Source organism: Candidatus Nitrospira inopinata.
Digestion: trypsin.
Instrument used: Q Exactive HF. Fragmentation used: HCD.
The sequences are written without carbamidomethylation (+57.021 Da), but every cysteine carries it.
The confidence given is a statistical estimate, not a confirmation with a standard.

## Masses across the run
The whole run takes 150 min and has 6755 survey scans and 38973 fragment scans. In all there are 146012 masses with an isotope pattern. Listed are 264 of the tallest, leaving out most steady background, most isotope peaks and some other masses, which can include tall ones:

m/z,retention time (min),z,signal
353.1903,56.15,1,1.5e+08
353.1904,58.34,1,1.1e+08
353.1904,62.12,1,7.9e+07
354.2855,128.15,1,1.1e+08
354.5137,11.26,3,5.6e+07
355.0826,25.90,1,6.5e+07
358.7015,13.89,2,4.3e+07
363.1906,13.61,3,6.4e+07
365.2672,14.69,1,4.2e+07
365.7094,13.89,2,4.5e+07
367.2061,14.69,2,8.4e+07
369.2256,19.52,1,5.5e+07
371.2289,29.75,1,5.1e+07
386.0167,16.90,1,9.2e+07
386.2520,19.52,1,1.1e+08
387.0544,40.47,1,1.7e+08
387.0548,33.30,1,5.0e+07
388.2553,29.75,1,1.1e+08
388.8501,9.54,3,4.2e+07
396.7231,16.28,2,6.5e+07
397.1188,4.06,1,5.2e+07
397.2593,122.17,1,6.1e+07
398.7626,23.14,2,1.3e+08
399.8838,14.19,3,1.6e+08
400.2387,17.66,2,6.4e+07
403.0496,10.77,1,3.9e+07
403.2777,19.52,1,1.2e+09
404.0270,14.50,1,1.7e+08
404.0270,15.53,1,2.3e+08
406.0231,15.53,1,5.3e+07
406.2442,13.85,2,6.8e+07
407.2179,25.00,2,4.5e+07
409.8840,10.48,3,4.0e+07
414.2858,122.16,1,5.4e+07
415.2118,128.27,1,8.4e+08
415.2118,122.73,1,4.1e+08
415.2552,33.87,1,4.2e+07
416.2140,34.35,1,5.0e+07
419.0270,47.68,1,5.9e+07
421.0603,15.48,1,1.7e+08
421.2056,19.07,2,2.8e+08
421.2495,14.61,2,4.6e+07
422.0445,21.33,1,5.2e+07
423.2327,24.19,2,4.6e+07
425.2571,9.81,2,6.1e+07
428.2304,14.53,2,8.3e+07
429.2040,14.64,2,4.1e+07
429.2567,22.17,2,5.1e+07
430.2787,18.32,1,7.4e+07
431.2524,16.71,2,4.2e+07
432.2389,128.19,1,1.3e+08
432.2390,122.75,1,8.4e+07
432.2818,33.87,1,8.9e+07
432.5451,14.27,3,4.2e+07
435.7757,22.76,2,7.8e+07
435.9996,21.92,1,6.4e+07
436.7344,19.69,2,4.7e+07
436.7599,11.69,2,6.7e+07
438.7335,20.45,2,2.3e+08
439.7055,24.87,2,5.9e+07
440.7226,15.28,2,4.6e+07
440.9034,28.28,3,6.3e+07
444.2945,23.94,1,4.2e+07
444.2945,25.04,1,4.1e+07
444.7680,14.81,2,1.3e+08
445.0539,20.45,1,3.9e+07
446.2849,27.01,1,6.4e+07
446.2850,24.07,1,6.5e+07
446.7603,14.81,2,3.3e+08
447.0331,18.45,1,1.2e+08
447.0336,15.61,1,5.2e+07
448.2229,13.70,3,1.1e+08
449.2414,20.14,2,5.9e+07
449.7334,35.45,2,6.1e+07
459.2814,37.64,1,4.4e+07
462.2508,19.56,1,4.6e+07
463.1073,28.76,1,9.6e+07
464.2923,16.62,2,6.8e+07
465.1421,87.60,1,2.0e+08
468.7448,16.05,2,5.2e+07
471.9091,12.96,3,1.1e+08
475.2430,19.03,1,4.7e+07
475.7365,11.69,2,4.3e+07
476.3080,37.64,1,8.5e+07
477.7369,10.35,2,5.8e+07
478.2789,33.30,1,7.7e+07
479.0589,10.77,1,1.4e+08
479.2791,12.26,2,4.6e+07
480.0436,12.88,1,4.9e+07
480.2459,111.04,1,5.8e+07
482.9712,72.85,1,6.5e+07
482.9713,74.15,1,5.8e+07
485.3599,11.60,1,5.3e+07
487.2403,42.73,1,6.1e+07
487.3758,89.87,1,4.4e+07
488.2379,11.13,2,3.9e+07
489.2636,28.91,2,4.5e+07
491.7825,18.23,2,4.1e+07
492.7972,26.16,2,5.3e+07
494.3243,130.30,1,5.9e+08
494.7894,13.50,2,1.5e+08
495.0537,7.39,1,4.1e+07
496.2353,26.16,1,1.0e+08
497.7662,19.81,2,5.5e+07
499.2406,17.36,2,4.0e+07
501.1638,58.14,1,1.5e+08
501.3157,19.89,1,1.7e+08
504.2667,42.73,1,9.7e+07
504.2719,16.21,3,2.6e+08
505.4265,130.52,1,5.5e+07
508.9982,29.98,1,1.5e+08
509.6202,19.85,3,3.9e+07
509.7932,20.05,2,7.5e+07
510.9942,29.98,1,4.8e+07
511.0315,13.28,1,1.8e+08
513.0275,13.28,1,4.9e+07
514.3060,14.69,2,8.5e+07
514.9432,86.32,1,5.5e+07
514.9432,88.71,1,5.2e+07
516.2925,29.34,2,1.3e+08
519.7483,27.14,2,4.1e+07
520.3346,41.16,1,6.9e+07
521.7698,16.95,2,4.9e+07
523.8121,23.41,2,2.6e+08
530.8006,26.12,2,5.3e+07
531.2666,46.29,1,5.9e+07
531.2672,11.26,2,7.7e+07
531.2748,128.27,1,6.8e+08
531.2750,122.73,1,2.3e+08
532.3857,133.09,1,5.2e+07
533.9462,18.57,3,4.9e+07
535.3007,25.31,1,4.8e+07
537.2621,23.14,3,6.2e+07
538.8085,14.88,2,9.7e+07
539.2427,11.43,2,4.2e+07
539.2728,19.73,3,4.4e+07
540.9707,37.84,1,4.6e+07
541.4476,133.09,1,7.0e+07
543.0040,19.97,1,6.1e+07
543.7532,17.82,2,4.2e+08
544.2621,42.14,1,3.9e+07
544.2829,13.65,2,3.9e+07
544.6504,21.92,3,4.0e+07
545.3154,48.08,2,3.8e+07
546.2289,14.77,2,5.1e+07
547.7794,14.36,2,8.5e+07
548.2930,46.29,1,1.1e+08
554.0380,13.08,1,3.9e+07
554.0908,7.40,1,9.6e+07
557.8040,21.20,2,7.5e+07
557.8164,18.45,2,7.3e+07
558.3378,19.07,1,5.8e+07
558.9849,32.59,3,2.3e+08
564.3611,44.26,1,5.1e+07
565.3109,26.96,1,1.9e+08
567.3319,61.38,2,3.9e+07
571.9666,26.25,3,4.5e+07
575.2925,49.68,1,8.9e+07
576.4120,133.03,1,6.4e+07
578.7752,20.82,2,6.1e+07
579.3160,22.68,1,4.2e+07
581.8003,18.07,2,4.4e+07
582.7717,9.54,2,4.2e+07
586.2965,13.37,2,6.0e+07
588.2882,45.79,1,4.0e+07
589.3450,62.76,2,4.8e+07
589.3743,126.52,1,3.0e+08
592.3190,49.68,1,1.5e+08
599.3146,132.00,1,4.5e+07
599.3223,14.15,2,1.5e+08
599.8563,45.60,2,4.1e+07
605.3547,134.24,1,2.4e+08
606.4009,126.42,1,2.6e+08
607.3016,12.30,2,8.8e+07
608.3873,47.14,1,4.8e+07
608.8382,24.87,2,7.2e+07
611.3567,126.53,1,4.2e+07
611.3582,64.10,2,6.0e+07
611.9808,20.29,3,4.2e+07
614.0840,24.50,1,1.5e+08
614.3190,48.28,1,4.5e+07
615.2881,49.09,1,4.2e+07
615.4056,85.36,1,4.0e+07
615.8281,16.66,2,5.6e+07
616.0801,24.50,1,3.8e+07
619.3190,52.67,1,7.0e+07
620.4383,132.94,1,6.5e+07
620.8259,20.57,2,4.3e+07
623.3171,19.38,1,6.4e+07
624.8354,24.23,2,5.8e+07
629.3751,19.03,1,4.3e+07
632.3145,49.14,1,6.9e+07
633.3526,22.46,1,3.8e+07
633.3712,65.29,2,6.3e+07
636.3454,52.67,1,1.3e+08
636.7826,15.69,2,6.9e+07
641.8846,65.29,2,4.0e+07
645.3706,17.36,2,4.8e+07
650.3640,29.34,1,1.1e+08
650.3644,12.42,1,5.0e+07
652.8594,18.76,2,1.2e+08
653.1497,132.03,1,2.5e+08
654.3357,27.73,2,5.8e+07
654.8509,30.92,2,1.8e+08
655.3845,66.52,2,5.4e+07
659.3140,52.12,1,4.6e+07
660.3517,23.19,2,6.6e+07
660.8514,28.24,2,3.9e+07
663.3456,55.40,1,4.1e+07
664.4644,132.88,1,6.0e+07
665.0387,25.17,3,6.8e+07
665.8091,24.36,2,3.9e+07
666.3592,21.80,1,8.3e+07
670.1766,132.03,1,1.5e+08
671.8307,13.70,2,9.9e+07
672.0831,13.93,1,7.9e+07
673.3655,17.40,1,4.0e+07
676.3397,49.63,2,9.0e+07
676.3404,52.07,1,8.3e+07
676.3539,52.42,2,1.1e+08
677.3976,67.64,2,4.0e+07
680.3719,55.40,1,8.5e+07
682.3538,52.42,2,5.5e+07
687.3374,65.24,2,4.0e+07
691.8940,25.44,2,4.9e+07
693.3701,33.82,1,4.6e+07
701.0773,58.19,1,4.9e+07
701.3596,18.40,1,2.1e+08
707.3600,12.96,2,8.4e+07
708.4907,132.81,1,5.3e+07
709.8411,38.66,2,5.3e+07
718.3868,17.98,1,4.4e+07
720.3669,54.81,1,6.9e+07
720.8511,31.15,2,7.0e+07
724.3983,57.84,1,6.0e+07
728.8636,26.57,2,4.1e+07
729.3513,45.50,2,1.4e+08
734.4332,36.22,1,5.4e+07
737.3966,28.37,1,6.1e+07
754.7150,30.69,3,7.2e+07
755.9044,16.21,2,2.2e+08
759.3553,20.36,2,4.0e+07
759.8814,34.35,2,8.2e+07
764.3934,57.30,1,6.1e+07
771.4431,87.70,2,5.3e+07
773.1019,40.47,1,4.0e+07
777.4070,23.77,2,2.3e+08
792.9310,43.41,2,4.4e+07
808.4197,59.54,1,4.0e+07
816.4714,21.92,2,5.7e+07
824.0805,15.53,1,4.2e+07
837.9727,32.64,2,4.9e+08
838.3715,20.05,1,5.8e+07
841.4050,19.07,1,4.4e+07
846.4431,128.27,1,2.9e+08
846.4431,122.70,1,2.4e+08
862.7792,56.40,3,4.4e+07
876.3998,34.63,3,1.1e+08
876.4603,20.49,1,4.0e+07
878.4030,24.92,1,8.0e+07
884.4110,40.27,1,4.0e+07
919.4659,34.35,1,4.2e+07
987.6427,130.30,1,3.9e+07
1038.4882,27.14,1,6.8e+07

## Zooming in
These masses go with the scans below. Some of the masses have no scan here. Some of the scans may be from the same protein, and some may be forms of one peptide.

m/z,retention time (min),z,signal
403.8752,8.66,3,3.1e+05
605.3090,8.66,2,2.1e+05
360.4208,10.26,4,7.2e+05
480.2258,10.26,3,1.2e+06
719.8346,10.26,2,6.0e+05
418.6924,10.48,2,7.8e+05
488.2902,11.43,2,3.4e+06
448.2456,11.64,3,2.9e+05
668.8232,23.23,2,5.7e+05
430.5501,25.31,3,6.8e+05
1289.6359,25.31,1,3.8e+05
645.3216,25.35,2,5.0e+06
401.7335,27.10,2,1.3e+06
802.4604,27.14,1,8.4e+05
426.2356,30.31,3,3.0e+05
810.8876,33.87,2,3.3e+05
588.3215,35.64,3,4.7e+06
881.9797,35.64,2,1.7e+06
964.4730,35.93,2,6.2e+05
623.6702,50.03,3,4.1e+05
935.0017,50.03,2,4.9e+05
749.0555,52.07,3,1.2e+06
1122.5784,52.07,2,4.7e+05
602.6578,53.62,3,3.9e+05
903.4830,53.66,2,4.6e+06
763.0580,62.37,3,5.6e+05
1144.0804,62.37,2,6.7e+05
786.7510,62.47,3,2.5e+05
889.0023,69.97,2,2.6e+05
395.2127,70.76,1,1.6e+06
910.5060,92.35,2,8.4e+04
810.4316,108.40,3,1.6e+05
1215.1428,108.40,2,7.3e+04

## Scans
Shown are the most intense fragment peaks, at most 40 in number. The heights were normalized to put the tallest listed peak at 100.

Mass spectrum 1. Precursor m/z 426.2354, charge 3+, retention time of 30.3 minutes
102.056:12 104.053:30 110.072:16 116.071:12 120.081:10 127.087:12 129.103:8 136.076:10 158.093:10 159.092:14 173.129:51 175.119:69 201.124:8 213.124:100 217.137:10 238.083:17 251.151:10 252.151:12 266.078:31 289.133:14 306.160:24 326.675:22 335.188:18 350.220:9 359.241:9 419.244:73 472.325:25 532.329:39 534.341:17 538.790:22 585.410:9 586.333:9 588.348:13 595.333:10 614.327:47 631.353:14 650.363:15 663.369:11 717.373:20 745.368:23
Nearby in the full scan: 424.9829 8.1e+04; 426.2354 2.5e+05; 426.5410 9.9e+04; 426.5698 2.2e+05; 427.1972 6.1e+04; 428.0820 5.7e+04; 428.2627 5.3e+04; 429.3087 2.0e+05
Ions assigned: 175.119 y1 | 306.160 y2 | 419.244 y3 | 532.329 y4 | 663.369 y5 | 538.790 y8^2+ | 595.333 y9^2+ | 201.124 b2 | 614.327 b5 | 745.368 b6 | 158.093 y1-NH3 | 289.133 y2-NH3 | 586.333 y9-H2O^2+ | 173.129 a2 | 717.373 a6 | 102.056 imm E | 104.053 imm M
Putative peptide: SLREQMLLMR - 0.99
From: Putative Peptidylprolyl isomerase (NITINOP_1467, A0A0S4KTD7, Candidatus Nitrospira)

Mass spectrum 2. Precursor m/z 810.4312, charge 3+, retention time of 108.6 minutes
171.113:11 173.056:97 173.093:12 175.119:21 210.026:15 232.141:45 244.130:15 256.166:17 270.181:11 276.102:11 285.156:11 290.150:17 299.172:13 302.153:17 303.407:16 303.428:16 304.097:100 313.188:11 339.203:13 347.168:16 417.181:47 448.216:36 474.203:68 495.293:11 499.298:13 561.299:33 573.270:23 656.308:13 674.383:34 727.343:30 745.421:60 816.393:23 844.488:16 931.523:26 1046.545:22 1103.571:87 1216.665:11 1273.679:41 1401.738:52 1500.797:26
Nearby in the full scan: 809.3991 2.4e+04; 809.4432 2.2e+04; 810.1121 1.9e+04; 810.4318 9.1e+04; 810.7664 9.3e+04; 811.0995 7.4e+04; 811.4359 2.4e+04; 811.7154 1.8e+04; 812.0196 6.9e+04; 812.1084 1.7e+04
Ions assigned: 175.119 y1 | 232.141 y2 | 347.168 y3 | 448.216 y4 | 561.299 y5 | 674.383 y6 | 745.421 y7 | 844.488 y8 | 931.523 y9 | 1046.545 y10 | 1103.571 y11 | 1216.665 y12 | 1273.679 y13 | 1401.738 y15 | 1500.797 y16 | 173.056 b1 | 304.097 b2 | 417.181 b3 | 474.203 b4 | 573.270 b5 | 816.393 b8 | 656.308 b6-H2O | 727.343 b7-H2O | 276.102 a2 | 171.113 internal LG | 173.093 internal TA | 244.130 internal TAA | 256.166 internal AAI | 270.181 internal LGV | 285.156 internal VGAG | 299.172 internal GAGL | 302.153 internal MLG
Putative peptide: [+43.0058]-EMLGVTAAIVGAGLGDSVALLTDGR - 0.90
From: Dihydroxy-acid dehydratase (ilvD, A0A0S4KWP5, Candidatus Nitrospira)

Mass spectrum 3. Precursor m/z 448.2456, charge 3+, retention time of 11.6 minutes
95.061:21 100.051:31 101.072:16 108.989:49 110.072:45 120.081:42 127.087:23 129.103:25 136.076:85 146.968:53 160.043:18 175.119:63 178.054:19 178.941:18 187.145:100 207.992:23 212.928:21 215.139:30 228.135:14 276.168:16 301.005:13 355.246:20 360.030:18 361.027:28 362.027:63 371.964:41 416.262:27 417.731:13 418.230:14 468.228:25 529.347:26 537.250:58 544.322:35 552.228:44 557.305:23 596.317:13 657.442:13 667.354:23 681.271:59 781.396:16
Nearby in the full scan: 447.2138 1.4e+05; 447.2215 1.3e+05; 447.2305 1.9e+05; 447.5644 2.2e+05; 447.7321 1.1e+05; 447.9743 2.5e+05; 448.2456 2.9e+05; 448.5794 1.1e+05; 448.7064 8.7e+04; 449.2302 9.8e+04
Ions assigned: 175.119 y1 | 416.262 y3 | 544.322 y5 | 355.246 b3 | 557.305 b5 | 781.396 b7-H2O | 101.072 imm Q
Putative peptide: RVVSDNQGALQR - 0.80
From: 3-deoxy-D-manno-octulosonic acid transferase (waaA, A0A0S4L249, Candidatus Nitrospira), if the peptide is right

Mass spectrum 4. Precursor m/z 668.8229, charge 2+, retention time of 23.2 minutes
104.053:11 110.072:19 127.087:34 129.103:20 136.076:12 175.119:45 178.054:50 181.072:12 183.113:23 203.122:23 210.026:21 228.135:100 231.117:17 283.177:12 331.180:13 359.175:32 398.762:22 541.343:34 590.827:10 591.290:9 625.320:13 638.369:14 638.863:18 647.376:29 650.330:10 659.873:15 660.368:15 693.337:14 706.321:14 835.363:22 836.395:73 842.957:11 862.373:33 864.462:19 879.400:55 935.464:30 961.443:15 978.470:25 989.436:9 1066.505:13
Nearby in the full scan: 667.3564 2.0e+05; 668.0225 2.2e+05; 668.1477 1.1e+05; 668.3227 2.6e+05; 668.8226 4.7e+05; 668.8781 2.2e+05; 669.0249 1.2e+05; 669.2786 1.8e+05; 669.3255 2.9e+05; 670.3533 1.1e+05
Ions assigned: 175.119 y1 | 693.337 y5 | 879.400 y7 | 978.470 y8 | 228.135 b3 | 359.175 b4 | 862.373 y7-NH3 | 961.443 y8-NH3 | 331.180 a4 | 104.053 imm M
Putative peptide: GAVMVGESEMK[+43.0058]R - 0.35
From: Putative Peptidylprolyl isomerase (NITINOP_1467, A0A0S4KTD7, Candidatus Nitrospira), if the peptide is right

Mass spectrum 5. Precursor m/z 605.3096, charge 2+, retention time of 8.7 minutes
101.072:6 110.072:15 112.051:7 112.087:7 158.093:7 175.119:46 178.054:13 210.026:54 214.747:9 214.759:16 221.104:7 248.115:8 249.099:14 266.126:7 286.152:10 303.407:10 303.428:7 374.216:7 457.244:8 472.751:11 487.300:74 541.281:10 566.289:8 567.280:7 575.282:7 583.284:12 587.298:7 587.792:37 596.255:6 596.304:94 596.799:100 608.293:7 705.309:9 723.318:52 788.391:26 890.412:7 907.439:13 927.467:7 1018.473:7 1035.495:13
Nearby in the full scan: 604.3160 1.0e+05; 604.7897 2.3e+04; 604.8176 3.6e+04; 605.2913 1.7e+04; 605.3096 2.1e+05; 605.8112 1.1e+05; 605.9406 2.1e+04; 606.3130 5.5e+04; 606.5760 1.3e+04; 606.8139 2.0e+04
Ions assigned: 175.119 y1 | 374.216 y3 | 487.300 y4 | 788.391 y7 | 472.751 y8^2+ | 541.281 y9^2+ | 266.126 b2 | 608.293 b5 | 723.318 b6 | 907.439 b8 | 1035.495 b9 | 158.093 y1-NH3 | 286.152 y2-NH3 | 927.467 y8-NH3 | 248.115 b2-H2O | 249.099 b2-NH3 | 705.309 b6-H2O | 890.412 b8-NH3 | 1018.473 b9-NH3 | 101.072 a1 | 596.304 p-H2O^2+ | 596.799 p-NH3^2+ | 110.072 imm H | 112.087 imm R-NH3
Putative peptide: QHRGEDLAQR - 0.99
From: Putative Peptidylprolyl isomerase (NITINOP_1467, A0A0S4KTD7, Candidatus Nitrospira)

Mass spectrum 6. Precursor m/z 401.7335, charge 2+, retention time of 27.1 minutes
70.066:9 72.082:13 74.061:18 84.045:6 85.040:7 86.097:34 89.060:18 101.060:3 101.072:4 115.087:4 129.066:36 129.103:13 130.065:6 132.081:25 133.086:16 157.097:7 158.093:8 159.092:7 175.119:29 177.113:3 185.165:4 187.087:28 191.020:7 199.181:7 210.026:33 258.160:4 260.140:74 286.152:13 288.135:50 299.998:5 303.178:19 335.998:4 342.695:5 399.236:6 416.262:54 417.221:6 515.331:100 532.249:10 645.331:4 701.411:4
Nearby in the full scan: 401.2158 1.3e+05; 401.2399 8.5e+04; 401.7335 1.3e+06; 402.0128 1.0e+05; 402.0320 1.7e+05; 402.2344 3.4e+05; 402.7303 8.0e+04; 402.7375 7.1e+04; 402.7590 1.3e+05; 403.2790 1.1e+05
Ions assigned: 175.119 y1 | 303.178 y3 | 416.262 y4 | 515.331 y5 | 701.411 y6 | 288.135 b2 | 158.093 y1-NH3 | 286.152 y3-NH3 | 399.236 y4-NH3 | 342.695 y6-NH3^2+ | 74.061 a1 | 260.140 a2 | 101.072 internal GA-CO | 129.066 internal GA | 72.082 imm V | 86.097 imm L/I | 159.092 imm W
Putative peptide: TWVLGAR - 0.99
From: Outer membrane protein beta-barrel domain-containing protein (NITINOP_1187, A0A0S4KX02, Candidatus Nitrospira)

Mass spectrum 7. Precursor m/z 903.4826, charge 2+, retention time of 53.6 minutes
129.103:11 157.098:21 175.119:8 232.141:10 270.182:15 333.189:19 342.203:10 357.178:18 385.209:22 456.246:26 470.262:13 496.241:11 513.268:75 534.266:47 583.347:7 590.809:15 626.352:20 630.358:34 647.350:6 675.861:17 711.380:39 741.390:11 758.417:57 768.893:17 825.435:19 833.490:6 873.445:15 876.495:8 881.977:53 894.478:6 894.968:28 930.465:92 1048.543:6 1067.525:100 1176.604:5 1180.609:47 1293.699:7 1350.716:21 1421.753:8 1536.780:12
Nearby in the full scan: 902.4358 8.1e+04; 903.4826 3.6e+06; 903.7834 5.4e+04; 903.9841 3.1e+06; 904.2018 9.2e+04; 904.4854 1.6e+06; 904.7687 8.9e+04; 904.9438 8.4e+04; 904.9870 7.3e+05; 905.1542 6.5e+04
Ions assigned: 175.119 y1 | 232.141 y2 | 333.189 y3 | 630.358 y6 | 758.417 y7 | 873.445 y8 | 930.465 y9 | 1067.525 y10 | 534.266 y10^2+ | 1180.609 y11 | 590.809 y11^2+ | 1293.699 y12 | 647.350 y12^2+ | 1350.716 y13 | 675.861 y13^2+ | 1421.753 y14 | 711.380 y14^2+ | 1536.780 y15 | 768.893 y15^2+ | 825.435 y16^2+ | 157.098 b1 | 270.182 b2 | 385.209 b3 | 456.246 b4 | 513.268 b5 | 626.352 b6 | 876.495 b8 | 1048.543 b10 | 1176.604 b11 | 741.390 y7-NH3 | 129.103 a1 | 894.478 p-H2O^2+ | 894.968 p-NH3^2+ | 357.178 internal LDAG
Putative peptide: [+43.0058]-LLDAGLLHGDQPTVTGR - 0.85
From: Dihydroxy-acid dehydratase (ilvD, A0A0S4KWP5, Candidatus Nitrospira)

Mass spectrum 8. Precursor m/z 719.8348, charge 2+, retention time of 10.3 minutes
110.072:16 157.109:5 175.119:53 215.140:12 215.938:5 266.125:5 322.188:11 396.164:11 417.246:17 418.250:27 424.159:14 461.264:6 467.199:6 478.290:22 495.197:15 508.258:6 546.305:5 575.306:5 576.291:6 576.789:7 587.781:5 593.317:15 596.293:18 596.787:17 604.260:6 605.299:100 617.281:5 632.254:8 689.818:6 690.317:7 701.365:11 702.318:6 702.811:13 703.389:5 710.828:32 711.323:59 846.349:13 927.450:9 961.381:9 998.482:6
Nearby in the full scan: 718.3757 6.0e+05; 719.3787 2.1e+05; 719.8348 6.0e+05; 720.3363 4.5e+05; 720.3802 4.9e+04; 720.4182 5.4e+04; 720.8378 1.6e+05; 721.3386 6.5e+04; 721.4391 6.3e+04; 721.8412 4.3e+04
Ions assigned: 175.119 y1 | 322.188 y2 | 478.290 y3 | 593.317 y4 | 508.258 y8^2+ | 576.789 y9^2+ | 605.299 y10^2+ | 424.159 b4 | 495.197 b5 | 632.254 b6 | 846.349 b8 | 961.381 b9 | 157.109 y1-H2O | 461.264 y3-NH3 | 575.306 y4-H2O | 576.291 y4-NH3 | 927.450 y7-NH3 | 998.482 y8-NH3 | 596.293 y10-H2O^2+ | 596.787 y10-NH3^2+ | 396.164 a4 | 467.199 a5 | 604.260 a6 | 710.828 p-H2O^2+ | 711.323 p-NH3^2+ | 266.125 internal GHA | 110.072 imm H
Putative peptide: NDGHAHVDDRFR - 0.99
From: Outer membrane protein beta-barrel domain-containing protein (NITINOP_1187, A0A0S4KX02, Candidatus Nitrospira)

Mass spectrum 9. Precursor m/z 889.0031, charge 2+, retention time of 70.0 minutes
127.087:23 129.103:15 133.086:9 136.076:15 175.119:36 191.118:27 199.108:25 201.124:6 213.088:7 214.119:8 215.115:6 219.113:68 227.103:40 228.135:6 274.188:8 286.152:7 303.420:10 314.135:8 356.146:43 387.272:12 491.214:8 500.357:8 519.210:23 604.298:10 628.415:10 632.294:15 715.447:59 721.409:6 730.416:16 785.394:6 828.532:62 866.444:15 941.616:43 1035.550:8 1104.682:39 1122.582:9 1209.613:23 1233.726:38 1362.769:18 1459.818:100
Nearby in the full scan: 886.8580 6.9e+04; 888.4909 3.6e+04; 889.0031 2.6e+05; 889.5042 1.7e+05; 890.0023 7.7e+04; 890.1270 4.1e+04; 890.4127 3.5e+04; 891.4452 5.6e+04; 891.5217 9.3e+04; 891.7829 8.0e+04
Ions assigned: 175.119 y1 | 274.188 y2 | 387.272 y3 | 500.357 y4 | 628.415 y5 | 715.447 y6 | 828.532 y7 | 941.616 y8 | 1104.682 y9 | 1233.726 y10 | 1362.769 y11 | 1459.818 y12 | 730.416 y12^2+ | 219.113 b2 | 721.409 y12-H2O^2+ | 191.118 a2 | 199.108 internal PE-CO | 201.124 internal LS | 227.103 internal PE | 356.146 internal PEE | 519.210 internal PEEY | 632.294 internal PEEYL | 136.076 imm Y
Putative peptide: FAVPEEYLLSQILVR - 0.99
From: Putative Peptidylprolyl isomerase (NITINOP_1467, A0A0S4KTD7, Candidatus Nitrospira)

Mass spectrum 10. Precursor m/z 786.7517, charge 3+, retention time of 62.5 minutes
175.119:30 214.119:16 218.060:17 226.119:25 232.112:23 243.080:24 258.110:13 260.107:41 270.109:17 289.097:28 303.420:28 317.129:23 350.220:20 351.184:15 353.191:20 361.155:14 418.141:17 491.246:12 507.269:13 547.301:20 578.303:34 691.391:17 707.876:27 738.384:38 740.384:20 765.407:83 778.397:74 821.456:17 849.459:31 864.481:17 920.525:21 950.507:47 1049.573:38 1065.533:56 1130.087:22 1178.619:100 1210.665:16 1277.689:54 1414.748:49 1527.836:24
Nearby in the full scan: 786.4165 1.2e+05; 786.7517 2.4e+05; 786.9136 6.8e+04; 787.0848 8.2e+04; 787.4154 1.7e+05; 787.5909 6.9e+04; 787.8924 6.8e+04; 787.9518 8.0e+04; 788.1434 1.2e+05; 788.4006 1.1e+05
Ions assigned: 175.119 y1 | 507.269 y4 | 578.303 y5 | 691.391 y6 | 849.459 y8 | 950.507 y9 | 1065.533 y10 | 1178.619 y11 | 1277.689 y12 | 1414.748 y13 | 707.876 y13^2+ | 1527.836 y14 | 864.481 y16^2+ | 1049.573 y20^2+ | 260.107 b2 | 317.129 b3 | 232.112 a2 | 218.060 internal CG | 258.110 internal GAE | 289.097 internal CGA | 350.220 internal VLH | 418.141 internal CGAE
Putative peptide: VCGAELTVLHVIDTGTLAAFNR via the M+1 peak - 0.99
From: Putative Universal stress protein (NITINOP_0543, A0A0S4KP26, Candidatus Nitrospira)

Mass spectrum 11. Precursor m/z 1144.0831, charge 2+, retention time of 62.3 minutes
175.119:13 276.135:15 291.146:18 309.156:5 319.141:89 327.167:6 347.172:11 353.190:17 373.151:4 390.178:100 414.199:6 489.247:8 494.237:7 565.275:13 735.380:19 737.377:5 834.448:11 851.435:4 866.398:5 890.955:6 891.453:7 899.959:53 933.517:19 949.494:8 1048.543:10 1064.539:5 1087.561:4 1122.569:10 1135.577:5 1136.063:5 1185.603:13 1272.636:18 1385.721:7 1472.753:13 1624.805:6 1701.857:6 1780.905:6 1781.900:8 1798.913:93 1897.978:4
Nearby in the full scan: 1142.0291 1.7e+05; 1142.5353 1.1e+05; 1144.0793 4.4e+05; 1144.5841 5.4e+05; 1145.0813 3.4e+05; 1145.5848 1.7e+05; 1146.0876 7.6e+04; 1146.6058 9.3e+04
Ions assigned: 175.119 y1 | 494.237 y4 | 565.275 y5 | 735.380 y7 | 834.448 y8 | 933.517 y9 | 1048.543 y10 | 1185.603 y11 | 1272.636 y12 | 1385.721 y13 | 1472.753 y14 | 1701.857 y16 | 851.435 y16^2+ | 1798.913 y17 | 899.959 y17^2+ | 1897.978 y18 | 949.494 y18^2+ | 319.141 b3 | 390.178 b4 | 489.247 b5 | 1780.905 y17-H2O | 1781.900 y17-NH3 | 890.955 y17-H2O^2+ | 891.453 y17-NH3^2+ | 291.146 a3 | 1135.577 p-NH3^2+ | 276.135 internal GFA | 309.156 internal PTQ-H2O | 327.167 internal PTQ | 414.199 internal PTQS
Putative peptide: [+43.0058]-AGFAVPTQSLSHDVVGIAGFDR - 0.85
From: Outer membrane protein beta-barrel domain-containing protein (NITINOP_1187, A0A0S4KX02, Candidatus Nitrospira)

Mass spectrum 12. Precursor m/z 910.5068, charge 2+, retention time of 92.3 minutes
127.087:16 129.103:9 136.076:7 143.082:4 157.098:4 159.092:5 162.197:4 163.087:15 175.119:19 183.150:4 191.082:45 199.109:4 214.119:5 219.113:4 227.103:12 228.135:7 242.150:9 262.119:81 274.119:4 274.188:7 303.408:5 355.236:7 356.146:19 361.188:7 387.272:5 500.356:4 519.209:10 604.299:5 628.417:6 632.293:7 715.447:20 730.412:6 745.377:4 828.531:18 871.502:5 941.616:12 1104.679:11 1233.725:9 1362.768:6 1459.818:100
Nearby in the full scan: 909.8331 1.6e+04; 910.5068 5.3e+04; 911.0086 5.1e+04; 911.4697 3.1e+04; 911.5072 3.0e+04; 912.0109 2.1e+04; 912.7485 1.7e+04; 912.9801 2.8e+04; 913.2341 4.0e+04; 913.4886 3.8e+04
Compared with scan 9, this peptide measures about 43.01 Da heavier. The peaks in common include that scan's y6, y7, y8, y9, y10, y11, y12 and y12^2+. Shifted by that mass: scan 9's b2 to 262.119.
Ions assigned: 175.119 y1 | 274.188 y2 | 387.272 y3 | 500.356 y4 | 628.417 y5 | 715.447 y6 | 828.531 y7 | 941.616 y8 | 1104.679 y9 | 1233.725 y10 | 1362.768 y11 | 1459.818 y12 | 730.412 y12^2+ | 191.082 b1 | 262.119 b2 | 361.188 b3 | 163.087 a1 | 199.109 internal PE-CO | 227.103 internal PE | 242.150 internal QI | 355.236 internal QIL | 356.146 internal PEE | 519.209 internal PEEY | 632.293 internal PEEYL | 745.377 internal PEEYLL | 136.076 imm Y
Putative peptide: [+43.0058]-FAVPEEYLLSQILVR - 0.90
From: Putative Peptidylprolyl isomerase (NITINOP_1467, A0A0S4KTD7, Candidatus Nitrospira)

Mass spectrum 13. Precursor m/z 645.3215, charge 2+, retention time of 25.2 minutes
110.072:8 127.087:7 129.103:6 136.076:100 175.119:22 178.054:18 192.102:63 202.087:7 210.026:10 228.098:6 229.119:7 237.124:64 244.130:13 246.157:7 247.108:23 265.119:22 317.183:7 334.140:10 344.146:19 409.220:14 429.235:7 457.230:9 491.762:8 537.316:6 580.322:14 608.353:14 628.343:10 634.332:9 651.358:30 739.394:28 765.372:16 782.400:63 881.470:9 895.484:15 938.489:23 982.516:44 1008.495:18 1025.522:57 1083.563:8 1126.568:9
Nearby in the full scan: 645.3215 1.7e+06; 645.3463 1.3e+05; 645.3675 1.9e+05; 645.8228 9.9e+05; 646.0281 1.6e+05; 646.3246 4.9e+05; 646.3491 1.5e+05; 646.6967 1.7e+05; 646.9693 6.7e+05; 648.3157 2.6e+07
Ions assigned: 175.119 y1 | 246.157 y2 | 409.220 y3 | 580.322 y4 | 651.358 y5 | 782.400 y6 | 881.470 y7 | 938.489 y8 | 1025.522 y9 | 1126.568 y10 | 265.119 b2 | 634.332 y5-NH3 | 765.372 y6-NH3 | 1008.495 y9-NH3 | 247.108 b2-H2O | 334.140 b3-H2O | 237.124 a2 | 244.130 internal SGV | 136.076 imm Y
Putative peptide: YTSGVMAK[+43.0058]YAR - 0.90
From: Dihydroxy-acid dehydratase (ilvD, A0A0S4KWP5, Candidatus Nitrospira)

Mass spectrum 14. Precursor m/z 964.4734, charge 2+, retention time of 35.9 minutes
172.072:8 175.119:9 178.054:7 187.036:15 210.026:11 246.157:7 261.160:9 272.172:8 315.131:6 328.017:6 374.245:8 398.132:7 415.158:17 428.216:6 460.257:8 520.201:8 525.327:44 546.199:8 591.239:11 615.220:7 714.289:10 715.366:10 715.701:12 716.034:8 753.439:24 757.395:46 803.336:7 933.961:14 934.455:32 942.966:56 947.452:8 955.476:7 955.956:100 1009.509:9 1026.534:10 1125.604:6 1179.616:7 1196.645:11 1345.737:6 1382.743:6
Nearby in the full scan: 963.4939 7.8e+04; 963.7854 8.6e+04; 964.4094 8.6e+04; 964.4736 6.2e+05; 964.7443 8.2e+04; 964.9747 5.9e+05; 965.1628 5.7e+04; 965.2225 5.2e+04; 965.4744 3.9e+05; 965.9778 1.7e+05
Ions assigned: no ion series assigned
Putative peptide: unassigned

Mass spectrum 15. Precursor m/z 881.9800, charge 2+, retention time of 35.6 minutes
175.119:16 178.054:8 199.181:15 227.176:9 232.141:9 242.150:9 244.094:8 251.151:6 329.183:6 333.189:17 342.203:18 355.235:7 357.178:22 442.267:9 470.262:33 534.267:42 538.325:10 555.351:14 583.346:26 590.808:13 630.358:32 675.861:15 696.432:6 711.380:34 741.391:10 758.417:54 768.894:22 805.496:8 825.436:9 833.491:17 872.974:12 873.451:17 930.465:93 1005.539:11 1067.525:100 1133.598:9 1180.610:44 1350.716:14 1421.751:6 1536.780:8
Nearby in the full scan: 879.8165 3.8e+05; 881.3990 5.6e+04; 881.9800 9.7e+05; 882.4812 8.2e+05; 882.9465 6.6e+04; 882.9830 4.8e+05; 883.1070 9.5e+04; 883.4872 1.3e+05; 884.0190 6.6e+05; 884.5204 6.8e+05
Relative to scan 7, this peptide measures about 43.01 Da lighter. Shared peaks include that scan's y11^2+, y13, y13^2+, y14, y14^2+, y15, y15^2+ and y16^2+. Moved by the same mass: scan 7's b2 to 227.176, b3 to 342.203, b5 to 470.262, b6 to 583.346, b8 to 833.491.
Ions assigned: 175.119 y1 | 232.141 y2 | 333.189 y3 | 630.358 y6 | 758.417 y7 | 873.451 y8 | 930.465 y9 | 1067.525 y10 | 534.267 y10^2+ | 1180.610 y11 | 590.808 y11^2+ | 1350.716 y13 | 675.861 y13^2+ | 1421.751 y14 | 711.380 y14^2+ | 1536.780 y15 | 768.894 y15^2+ | 825.436 y16^2+ | 227.176 b2 | 342.203 b3 | 470.262 b5 | 583.346 b6 | 696.432 b7 | 833.491 b8 | 1005.539 b10 | 1133.598 b11 | 741.391 y7-NH3 | 199.181 a2 | 442.267 a5 | 555.351 a6 | 805.496 a8 | 872.974 p-H2O^2+ | 242.150 internal AGL | 244.094 internal DQ | 251.151 internal LH | 355.235 internal AGLL | 357.178 internal LDAG
Putative peptide: LLDAGLLHGDQPTVTGR - 0.99
From: Dihydroxy-acid dehydratase (ilvD, A0A0S4KWP5, Candidatus Nitrospira)

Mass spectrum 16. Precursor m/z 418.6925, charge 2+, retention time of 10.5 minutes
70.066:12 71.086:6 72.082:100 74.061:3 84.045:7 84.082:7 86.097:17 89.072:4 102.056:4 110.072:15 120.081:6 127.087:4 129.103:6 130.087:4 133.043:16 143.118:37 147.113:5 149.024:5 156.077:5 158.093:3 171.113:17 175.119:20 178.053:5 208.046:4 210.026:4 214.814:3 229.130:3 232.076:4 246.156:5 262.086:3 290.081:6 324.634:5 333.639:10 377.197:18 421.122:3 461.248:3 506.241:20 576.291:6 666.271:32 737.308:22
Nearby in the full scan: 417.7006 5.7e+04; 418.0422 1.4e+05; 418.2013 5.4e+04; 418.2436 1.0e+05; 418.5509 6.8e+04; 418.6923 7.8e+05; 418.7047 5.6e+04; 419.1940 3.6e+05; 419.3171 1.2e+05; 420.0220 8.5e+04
Ions assigned: 175.119 y1 | 246.156 y2 | 377.197 y3 | 506.241 y4 | 666.271 y5 | 333.639 y5^2+ | 737.308 y6 | 171.113 b2 | 158.093 y1-NH3 | 229.130 y2-NH3 | 324.634 y5-H2O^2+ | 143.118 a2 | 232.076 internal AC | 262.086 internal CE-CO | 290.081 internal CE | 421.122 internal CEM | 72.082 imm V | 84.045 imm E-H2O | 102.056 imm E | 133.043 imm C(cam)
Putative peptide: VACEMAR - 0.99
From: Putative Universal stress protein (NITINOP_0543, A0A0S4KP26, Candidatus Nitrospira)

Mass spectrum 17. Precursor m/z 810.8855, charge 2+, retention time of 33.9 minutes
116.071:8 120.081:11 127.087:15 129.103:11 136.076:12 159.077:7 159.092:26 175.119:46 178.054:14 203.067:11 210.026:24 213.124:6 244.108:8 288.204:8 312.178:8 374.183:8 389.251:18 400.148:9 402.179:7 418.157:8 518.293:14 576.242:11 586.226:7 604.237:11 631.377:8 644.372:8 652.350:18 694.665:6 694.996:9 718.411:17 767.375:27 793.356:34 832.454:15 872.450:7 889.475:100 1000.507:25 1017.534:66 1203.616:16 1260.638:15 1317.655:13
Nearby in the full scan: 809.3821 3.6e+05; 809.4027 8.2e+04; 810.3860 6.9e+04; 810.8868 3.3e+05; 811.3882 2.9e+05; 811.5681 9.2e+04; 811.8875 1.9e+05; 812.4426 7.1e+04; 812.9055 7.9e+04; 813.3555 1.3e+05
Ions assigned: 175.119 y1 | 288.204 y2 | 389.251 y3 | 518.293 y4 | 631.377 y5 | 718.411 y6 | 832.454 y7 | 889.475 y8 | 1017.534 y9 | 1203.616 y10 | 1260.638 y11 | 1317.655 y12 | 767.375 y14^2+ | 203.067 b2 | 418.157 b5 | 604.237 b6 | 872.450 y8-NH3 | 1000.507 y9-NH3 | 400.148 b5-H2O | 586.226 b6-H2O | 576.242 a6 | 159.077 internal TG | 244.108 internal GW | 402.179 internal TGGW | 159.092 imm W
Putative peptide: SDTGGWQGNSLETIR - 0.99
From: Hydrogen peroxide-inducible genes activator (oxyR, A0A0S4KPX4, Candidatus Nitrospira)

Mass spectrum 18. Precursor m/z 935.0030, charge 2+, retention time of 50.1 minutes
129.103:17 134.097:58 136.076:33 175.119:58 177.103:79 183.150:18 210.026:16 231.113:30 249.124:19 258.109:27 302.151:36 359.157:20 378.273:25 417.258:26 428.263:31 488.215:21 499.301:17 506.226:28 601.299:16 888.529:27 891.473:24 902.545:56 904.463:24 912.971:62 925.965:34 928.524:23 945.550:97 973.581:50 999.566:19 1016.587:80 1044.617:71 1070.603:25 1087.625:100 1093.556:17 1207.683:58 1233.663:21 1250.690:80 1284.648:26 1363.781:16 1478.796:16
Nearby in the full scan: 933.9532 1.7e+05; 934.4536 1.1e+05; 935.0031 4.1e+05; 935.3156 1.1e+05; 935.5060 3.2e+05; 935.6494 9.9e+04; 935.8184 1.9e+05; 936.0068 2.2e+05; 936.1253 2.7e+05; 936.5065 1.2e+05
Ions assigned: 175.119 y1 | 417.258 y3 | 888.529 y8 | 945.550 y9 | 1016.587 y10 | 1087.625 y11 | 1250.690 y12 | 1363.781 y13 | 1478.796 y14 | 249.124 b2 | 506.226 b5 | 499.301 y4-NH3 | 928.524 y9-NH3 | 999.566 y10-NH3 | 1070.603 y11-NH3 | 1233.663 y12-NH3 | 231.113 b2-H2O | 302.151 b3-H2O | 488.215 b5-H2O | 601.299 b6-H2O | 258.109 internal AAD | 359.157 internal TAAD | 136.076 imm Y
Putative peptide: FTAADLYAAGGTTLVAK[+43.0058]R - 0.85
From: Dihydroxy-acid dehydratase (ilvD, A0A0S4KWP5, Candidatus Nitrospira)

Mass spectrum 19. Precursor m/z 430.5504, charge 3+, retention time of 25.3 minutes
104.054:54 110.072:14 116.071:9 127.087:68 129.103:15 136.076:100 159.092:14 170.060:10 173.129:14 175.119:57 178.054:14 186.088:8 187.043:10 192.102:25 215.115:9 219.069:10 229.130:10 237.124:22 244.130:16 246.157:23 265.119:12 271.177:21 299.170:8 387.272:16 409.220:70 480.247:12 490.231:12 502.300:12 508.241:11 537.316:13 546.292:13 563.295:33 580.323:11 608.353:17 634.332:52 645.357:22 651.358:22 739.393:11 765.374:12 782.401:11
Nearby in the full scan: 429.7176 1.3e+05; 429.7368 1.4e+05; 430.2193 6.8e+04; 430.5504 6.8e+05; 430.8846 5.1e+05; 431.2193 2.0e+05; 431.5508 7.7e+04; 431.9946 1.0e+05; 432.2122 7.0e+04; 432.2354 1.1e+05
The same neutral mass as scan 13, at another charge and at about the same time. Shared peaks include scan 13's b2, y1, y2, y3, y4, y5 and y6.
Ions assigned: 175.119 y1 | 246.157 y2 | 409.220 y3 | 580.323 y4 | 651.358 y5 | 782.401 y6 | 265.119 b2 | 508.241 b5 | 229.130 y2-NH3 | 563.295 y4-NH3 | 634.332 y5-NH3 | 765.374 y6-NH3 | 490.231 b5-H2O | 237.124 a2 | 480.247 a5 | 244.130 internal SGV | 104.054 imm M | 136.076 imm Y
Putative peptide: YTSGVMAK[+43.0058]YAR - 0.90
From: Dihydroxy-acid dehydratase (ilvD, A0A0S4KWP5, Candidatus Nitrospira)

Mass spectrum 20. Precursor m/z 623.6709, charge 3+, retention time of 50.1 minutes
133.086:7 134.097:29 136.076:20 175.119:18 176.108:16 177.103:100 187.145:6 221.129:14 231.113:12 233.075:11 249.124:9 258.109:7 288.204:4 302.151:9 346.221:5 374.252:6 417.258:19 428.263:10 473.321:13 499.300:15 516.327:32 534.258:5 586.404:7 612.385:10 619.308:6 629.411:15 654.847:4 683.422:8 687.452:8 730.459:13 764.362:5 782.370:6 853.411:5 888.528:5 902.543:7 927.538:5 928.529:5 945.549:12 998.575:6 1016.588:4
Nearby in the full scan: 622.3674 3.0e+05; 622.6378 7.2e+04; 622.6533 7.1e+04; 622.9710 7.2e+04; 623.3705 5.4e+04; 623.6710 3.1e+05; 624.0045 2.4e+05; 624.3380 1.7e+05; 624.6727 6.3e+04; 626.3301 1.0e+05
The same neutral mass as scan 18, at another charge and at about the same time. Recurring here: scan 18's b2, y1, y3, y8, y9 and y10.
Ions assigned: 175.119 y1 | 346.221 y2 | 417.258 y3 | 516.327 y4 | 629.411 y5 | 730.459 y6 | 888.528 y8 | 945.549 y9 | 1016.588 y10 | 249.124 b2 | 619.308 b6 | 782.370 b7 | 853.411 b8 | 499.300 y4-NH3 | 612.385 y5-NH3 | 927.538 y9-H2O | 928.529 y9-NH3 | 998.575 y10-H2O | 231.113 b2-H2O | 302.151 b3-H2O | 764.362 b7-H2O | 221.129 a2 | 258.109 internal AAD | 136.076 imm Y
Putative peptide: FTAADLYAAGGTTLVAK[+43.0058]R - 0.90
From: Dihydroxy-acid dehydratase (ilvD, A0A0S4KWP5, Candidatus Nitrospira)

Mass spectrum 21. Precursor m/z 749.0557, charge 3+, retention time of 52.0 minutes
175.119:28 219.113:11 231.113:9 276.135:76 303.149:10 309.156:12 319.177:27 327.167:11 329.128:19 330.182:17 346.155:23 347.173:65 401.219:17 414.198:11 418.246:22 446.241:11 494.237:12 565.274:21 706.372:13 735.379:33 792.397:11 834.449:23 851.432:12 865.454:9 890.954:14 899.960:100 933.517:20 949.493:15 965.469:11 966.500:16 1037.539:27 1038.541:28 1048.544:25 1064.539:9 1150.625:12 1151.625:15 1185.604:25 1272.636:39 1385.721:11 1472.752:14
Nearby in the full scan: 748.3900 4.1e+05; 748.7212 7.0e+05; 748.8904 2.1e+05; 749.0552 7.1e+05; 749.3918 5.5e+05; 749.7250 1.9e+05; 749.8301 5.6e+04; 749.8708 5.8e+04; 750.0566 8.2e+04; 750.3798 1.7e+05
Ions assigned: 175.119 y1 | 219.113 y3^2+ | 494.237 y4 | 565.274 y5 | 735.379 y7 | 834.449 y8 | 933.517 y9 | 1048.544 y10 | 1185.604 y11 | 1272.636 y12 | 1385.721 y13 | 1472.752 y14 | 851.432 y16^2+ | 899.960 y17^2+ | 949.493 y18^2+ | 276.135 b3 | 347.173 b4 | 446.241 b5 | 792.397 y15-NH3^2+ | 890.954 y17-H2O^2+ | 319.177 a4 | 418.246 a5 | 309.156 internal PTQ-H2O | 327.167 internal PTQ | 414.198 internal PTQS
Putative peptide: AGFAVPTQSLSHDVVGIAGFDR via the M+1 peak - 0.99
From: Outer membrane protein beta-barrel domain-containing protein (NITINOP_1187, A0A0S4KX02, Candidatus Nitrospira)

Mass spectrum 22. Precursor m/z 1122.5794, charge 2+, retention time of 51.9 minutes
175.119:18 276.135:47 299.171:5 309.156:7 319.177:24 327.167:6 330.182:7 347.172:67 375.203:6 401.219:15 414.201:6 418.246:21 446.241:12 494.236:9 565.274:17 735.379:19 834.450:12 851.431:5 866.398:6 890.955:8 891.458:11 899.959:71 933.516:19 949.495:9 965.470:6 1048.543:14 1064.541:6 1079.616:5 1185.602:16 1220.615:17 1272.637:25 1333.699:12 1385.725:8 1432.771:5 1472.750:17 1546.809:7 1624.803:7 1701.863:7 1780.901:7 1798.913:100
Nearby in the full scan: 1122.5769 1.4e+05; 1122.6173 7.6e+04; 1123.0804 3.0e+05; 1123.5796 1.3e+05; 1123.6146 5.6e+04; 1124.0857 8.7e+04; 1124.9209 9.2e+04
Compared with scan 11, this peptide measures about 43.01 Da lighter. Recurring here: scan 11's y12, y13, y14, y16, y16^2+, y17, y17^2+ and y18^2+. Moved by the same mass: scan 11's b3 to 276.135, b4 to 347.172, b5 to 446.241.
Ions assigned: 175.119 y1 | 494.236 y4 | 565.274 y5 | 735.379 y7 | 834.450 y8 | 933.516 y9 | 1048.543 y10 | 1185.602 y11 | 1272.637 y12 | 1385.725 y13 | 1472.750 y14 | 1701.863 y16 | 851.431 y16^2+ | 1798.913 y17 | 899.959 y17^2+ | 949.495 y18^2+ | 276.135 b3 | 347.172 b4 | 446.241 b5 | 1780.901 y17-H2O | 890.955 y17-H2O^2+ | 319.177 a4 | 418.246 a5 | 299.171 internal GIAG | 309.156 internal PTQ-H2O | 327.167 internal PTQ | 375.203 internal GFAV | 414.201 internal PTQS | 891.458 y17-H2O^2+ iso1
Putative peptide: AGFAVPTQSLSHDVVGIAGFDR - 0.99
From: Outer membrane protein beta-barrel domain-containing protein (NITINOP_1187, A0A0S4KX02, Candidatus Nitrospira)

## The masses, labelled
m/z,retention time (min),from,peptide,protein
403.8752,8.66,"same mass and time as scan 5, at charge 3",QHRGEDLAQR,Putative Peptidylprolyl isomerase (A0A0S4KTD7)
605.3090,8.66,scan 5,QHRGEDLAQR,Putative Peptidylprolyl isomerase (A0A0S4KTD7)
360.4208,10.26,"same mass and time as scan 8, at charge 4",NDGHAHVDDRFR,Outer membrane protein beta-barrel domain-containing protein (A0A0S4KX02)
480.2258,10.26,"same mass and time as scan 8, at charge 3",NDGHAHVDDRFR,Outer membrane protein beta-barrel domain-containing protein (A0A0S4KX02)
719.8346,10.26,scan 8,NDGHAHVDDRFR,Outer membrane protein beta-barrel domain-containing protein (A0A0S4KX02)
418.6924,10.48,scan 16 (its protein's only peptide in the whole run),VACEMAR,Putative Universal stress protein (A0A0S4KP26) (rests on one peptide)
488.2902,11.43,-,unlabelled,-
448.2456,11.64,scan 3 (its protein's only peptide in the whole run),RVVSDNQGALQR (uncertain),"waaA, if the peptide is right (rests on one peptide)"
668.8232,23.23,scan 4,GAVMVGESEMK[+43.0058]R (only a guess),"Putative Peptidylprolyl isomerase (A0A0S4KTD7), if the peptide is right"
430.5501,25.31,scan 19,YTSGVMAK[+43.0058]YAR,ilvD
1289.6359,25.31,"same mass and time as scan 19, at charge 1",YTSGVMAK[+43.0058]YAR,ilvD
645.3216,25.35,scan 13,YTSGVMAK[+43.0058]YAR,ilvD
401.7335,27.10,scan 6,TWVLGAR,Outer membrane protein beta-barrel domain-containing protein (A0A0S4KX02)
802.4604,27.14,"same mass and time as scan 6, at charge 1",TWVLGAR,Outer membrane protein beta-barrel domain-containing protein (A0A0S4KX02)
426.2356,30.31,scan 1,SLREQMLLMR,Putative Peptidylprolyl isomerase (A0A0S4KTD7)
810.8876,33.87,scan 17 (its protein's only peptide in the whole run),SDTGGWQGNSLETIR,oxyR (rests on one peptide)
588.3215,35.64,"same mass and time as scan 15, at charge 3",LLDAGLLHGDQPTVTGR,ilvD
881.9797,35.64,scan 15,LLDAGLLHGDQPTVTGR,ilvD
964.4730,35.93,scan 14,unlabelled,-
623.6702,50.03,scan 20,FTAADLYAAGGTTLVAK[+43.0058]R,ilvD
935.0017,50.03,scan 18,FTAADLYAAGGTTLVAK[+43.0058]R,ilvD
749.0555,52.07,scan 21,AGFAVPTQSLSHDVVGIAGFDR via the M+1 peak,Outer membrane protein beta-barrel domain-containing protein (A0A0S4KX02)
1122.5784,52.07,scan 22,AGFAVPTQSLSHDVVGIAGFDR,Outer membrane protein beta-barrel domain-containing protein (A0A0S4KX02)
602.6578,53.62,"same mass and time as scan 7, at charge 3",[+43.0058]-LLDAGLLHGDQPTVTGR,ilvD
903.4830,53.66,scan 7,[+43.0058]-LLDAGLLHGDQPTVTGR,ilvD
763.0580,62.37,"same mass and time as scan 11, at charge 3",[+43.0058]-AGFAVPTQSLSHDVVGIAGFDR,Outer membrane protein beta-barrel domain-containing protein (A0A0S4KX02)
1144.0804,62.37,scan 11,[+43.0058]-AGFAVPTQSLSHDVVGIAGFDR,Outer membrane protein beta-barrel domain-containing protein (A0A0S4KX02)
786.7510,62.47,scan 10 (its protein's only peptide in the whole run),VCGAELTVLHVIDTGTLAAFNR via the M+1 peak,Putative Universal stress protein (A0A0S4KP26) (rests on one peptide)
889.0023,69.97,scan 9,FAVPEEYLLSQILVR,Putative Peptidylprolyl isomerase (A0A0S4KTD7)
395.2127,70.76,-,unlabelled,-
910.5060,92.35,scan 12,[+43.0058]-FAVPEEYLLSQILVR,Putative Peptidylprolyl isomerase (A0A0S4KTD7)
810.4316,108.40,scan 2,[+43.0058]-EMLGVTAAIVGAGLGDSVALLTDGR,ilvD
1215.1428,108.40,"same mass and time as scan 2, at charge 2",[+43.0058]-EMLGVTAAIVGAGLGDSVALLTDGR,ilvD

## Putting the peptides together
- Scans 1, 5, 9 and 12: 3 peptides of Putative Peptidylprolyl isomerase (NITINOP_1467, A0A0S4KTD7, Candidatus Nitrospira). These scans cover residues 83-92, 150-159 and 187-201 of its 334 residues. Scan 4 may belong here too.
- Scans 2, 7, 13, 15, 18, 19 and 20: 4 peptides of Dihydroxy-acid dehydratase (ilvD, A0A0S4KWP5, Candidatus Nitrospira). These scans cover residues 315-349, 447-471 and 535-545 of its 557 residues.
- Scans 6, 8, 11, 21 and 22: 3 peptides of Outer membrane protein beta-barrel domain-containing protein (NITINOP_1187, A0A0S4KX02, Candidatus Nitrospira). These scans cover residues 44-72 and 195-206 of its 225 residues.
- Scans 10 and 16: 2 peptides of Putative Universal stress protein (NITINOP_0543, A0A0S4KP26, Candidatus Nitrospira). These scans cover residues 27-55 of its 166 residues.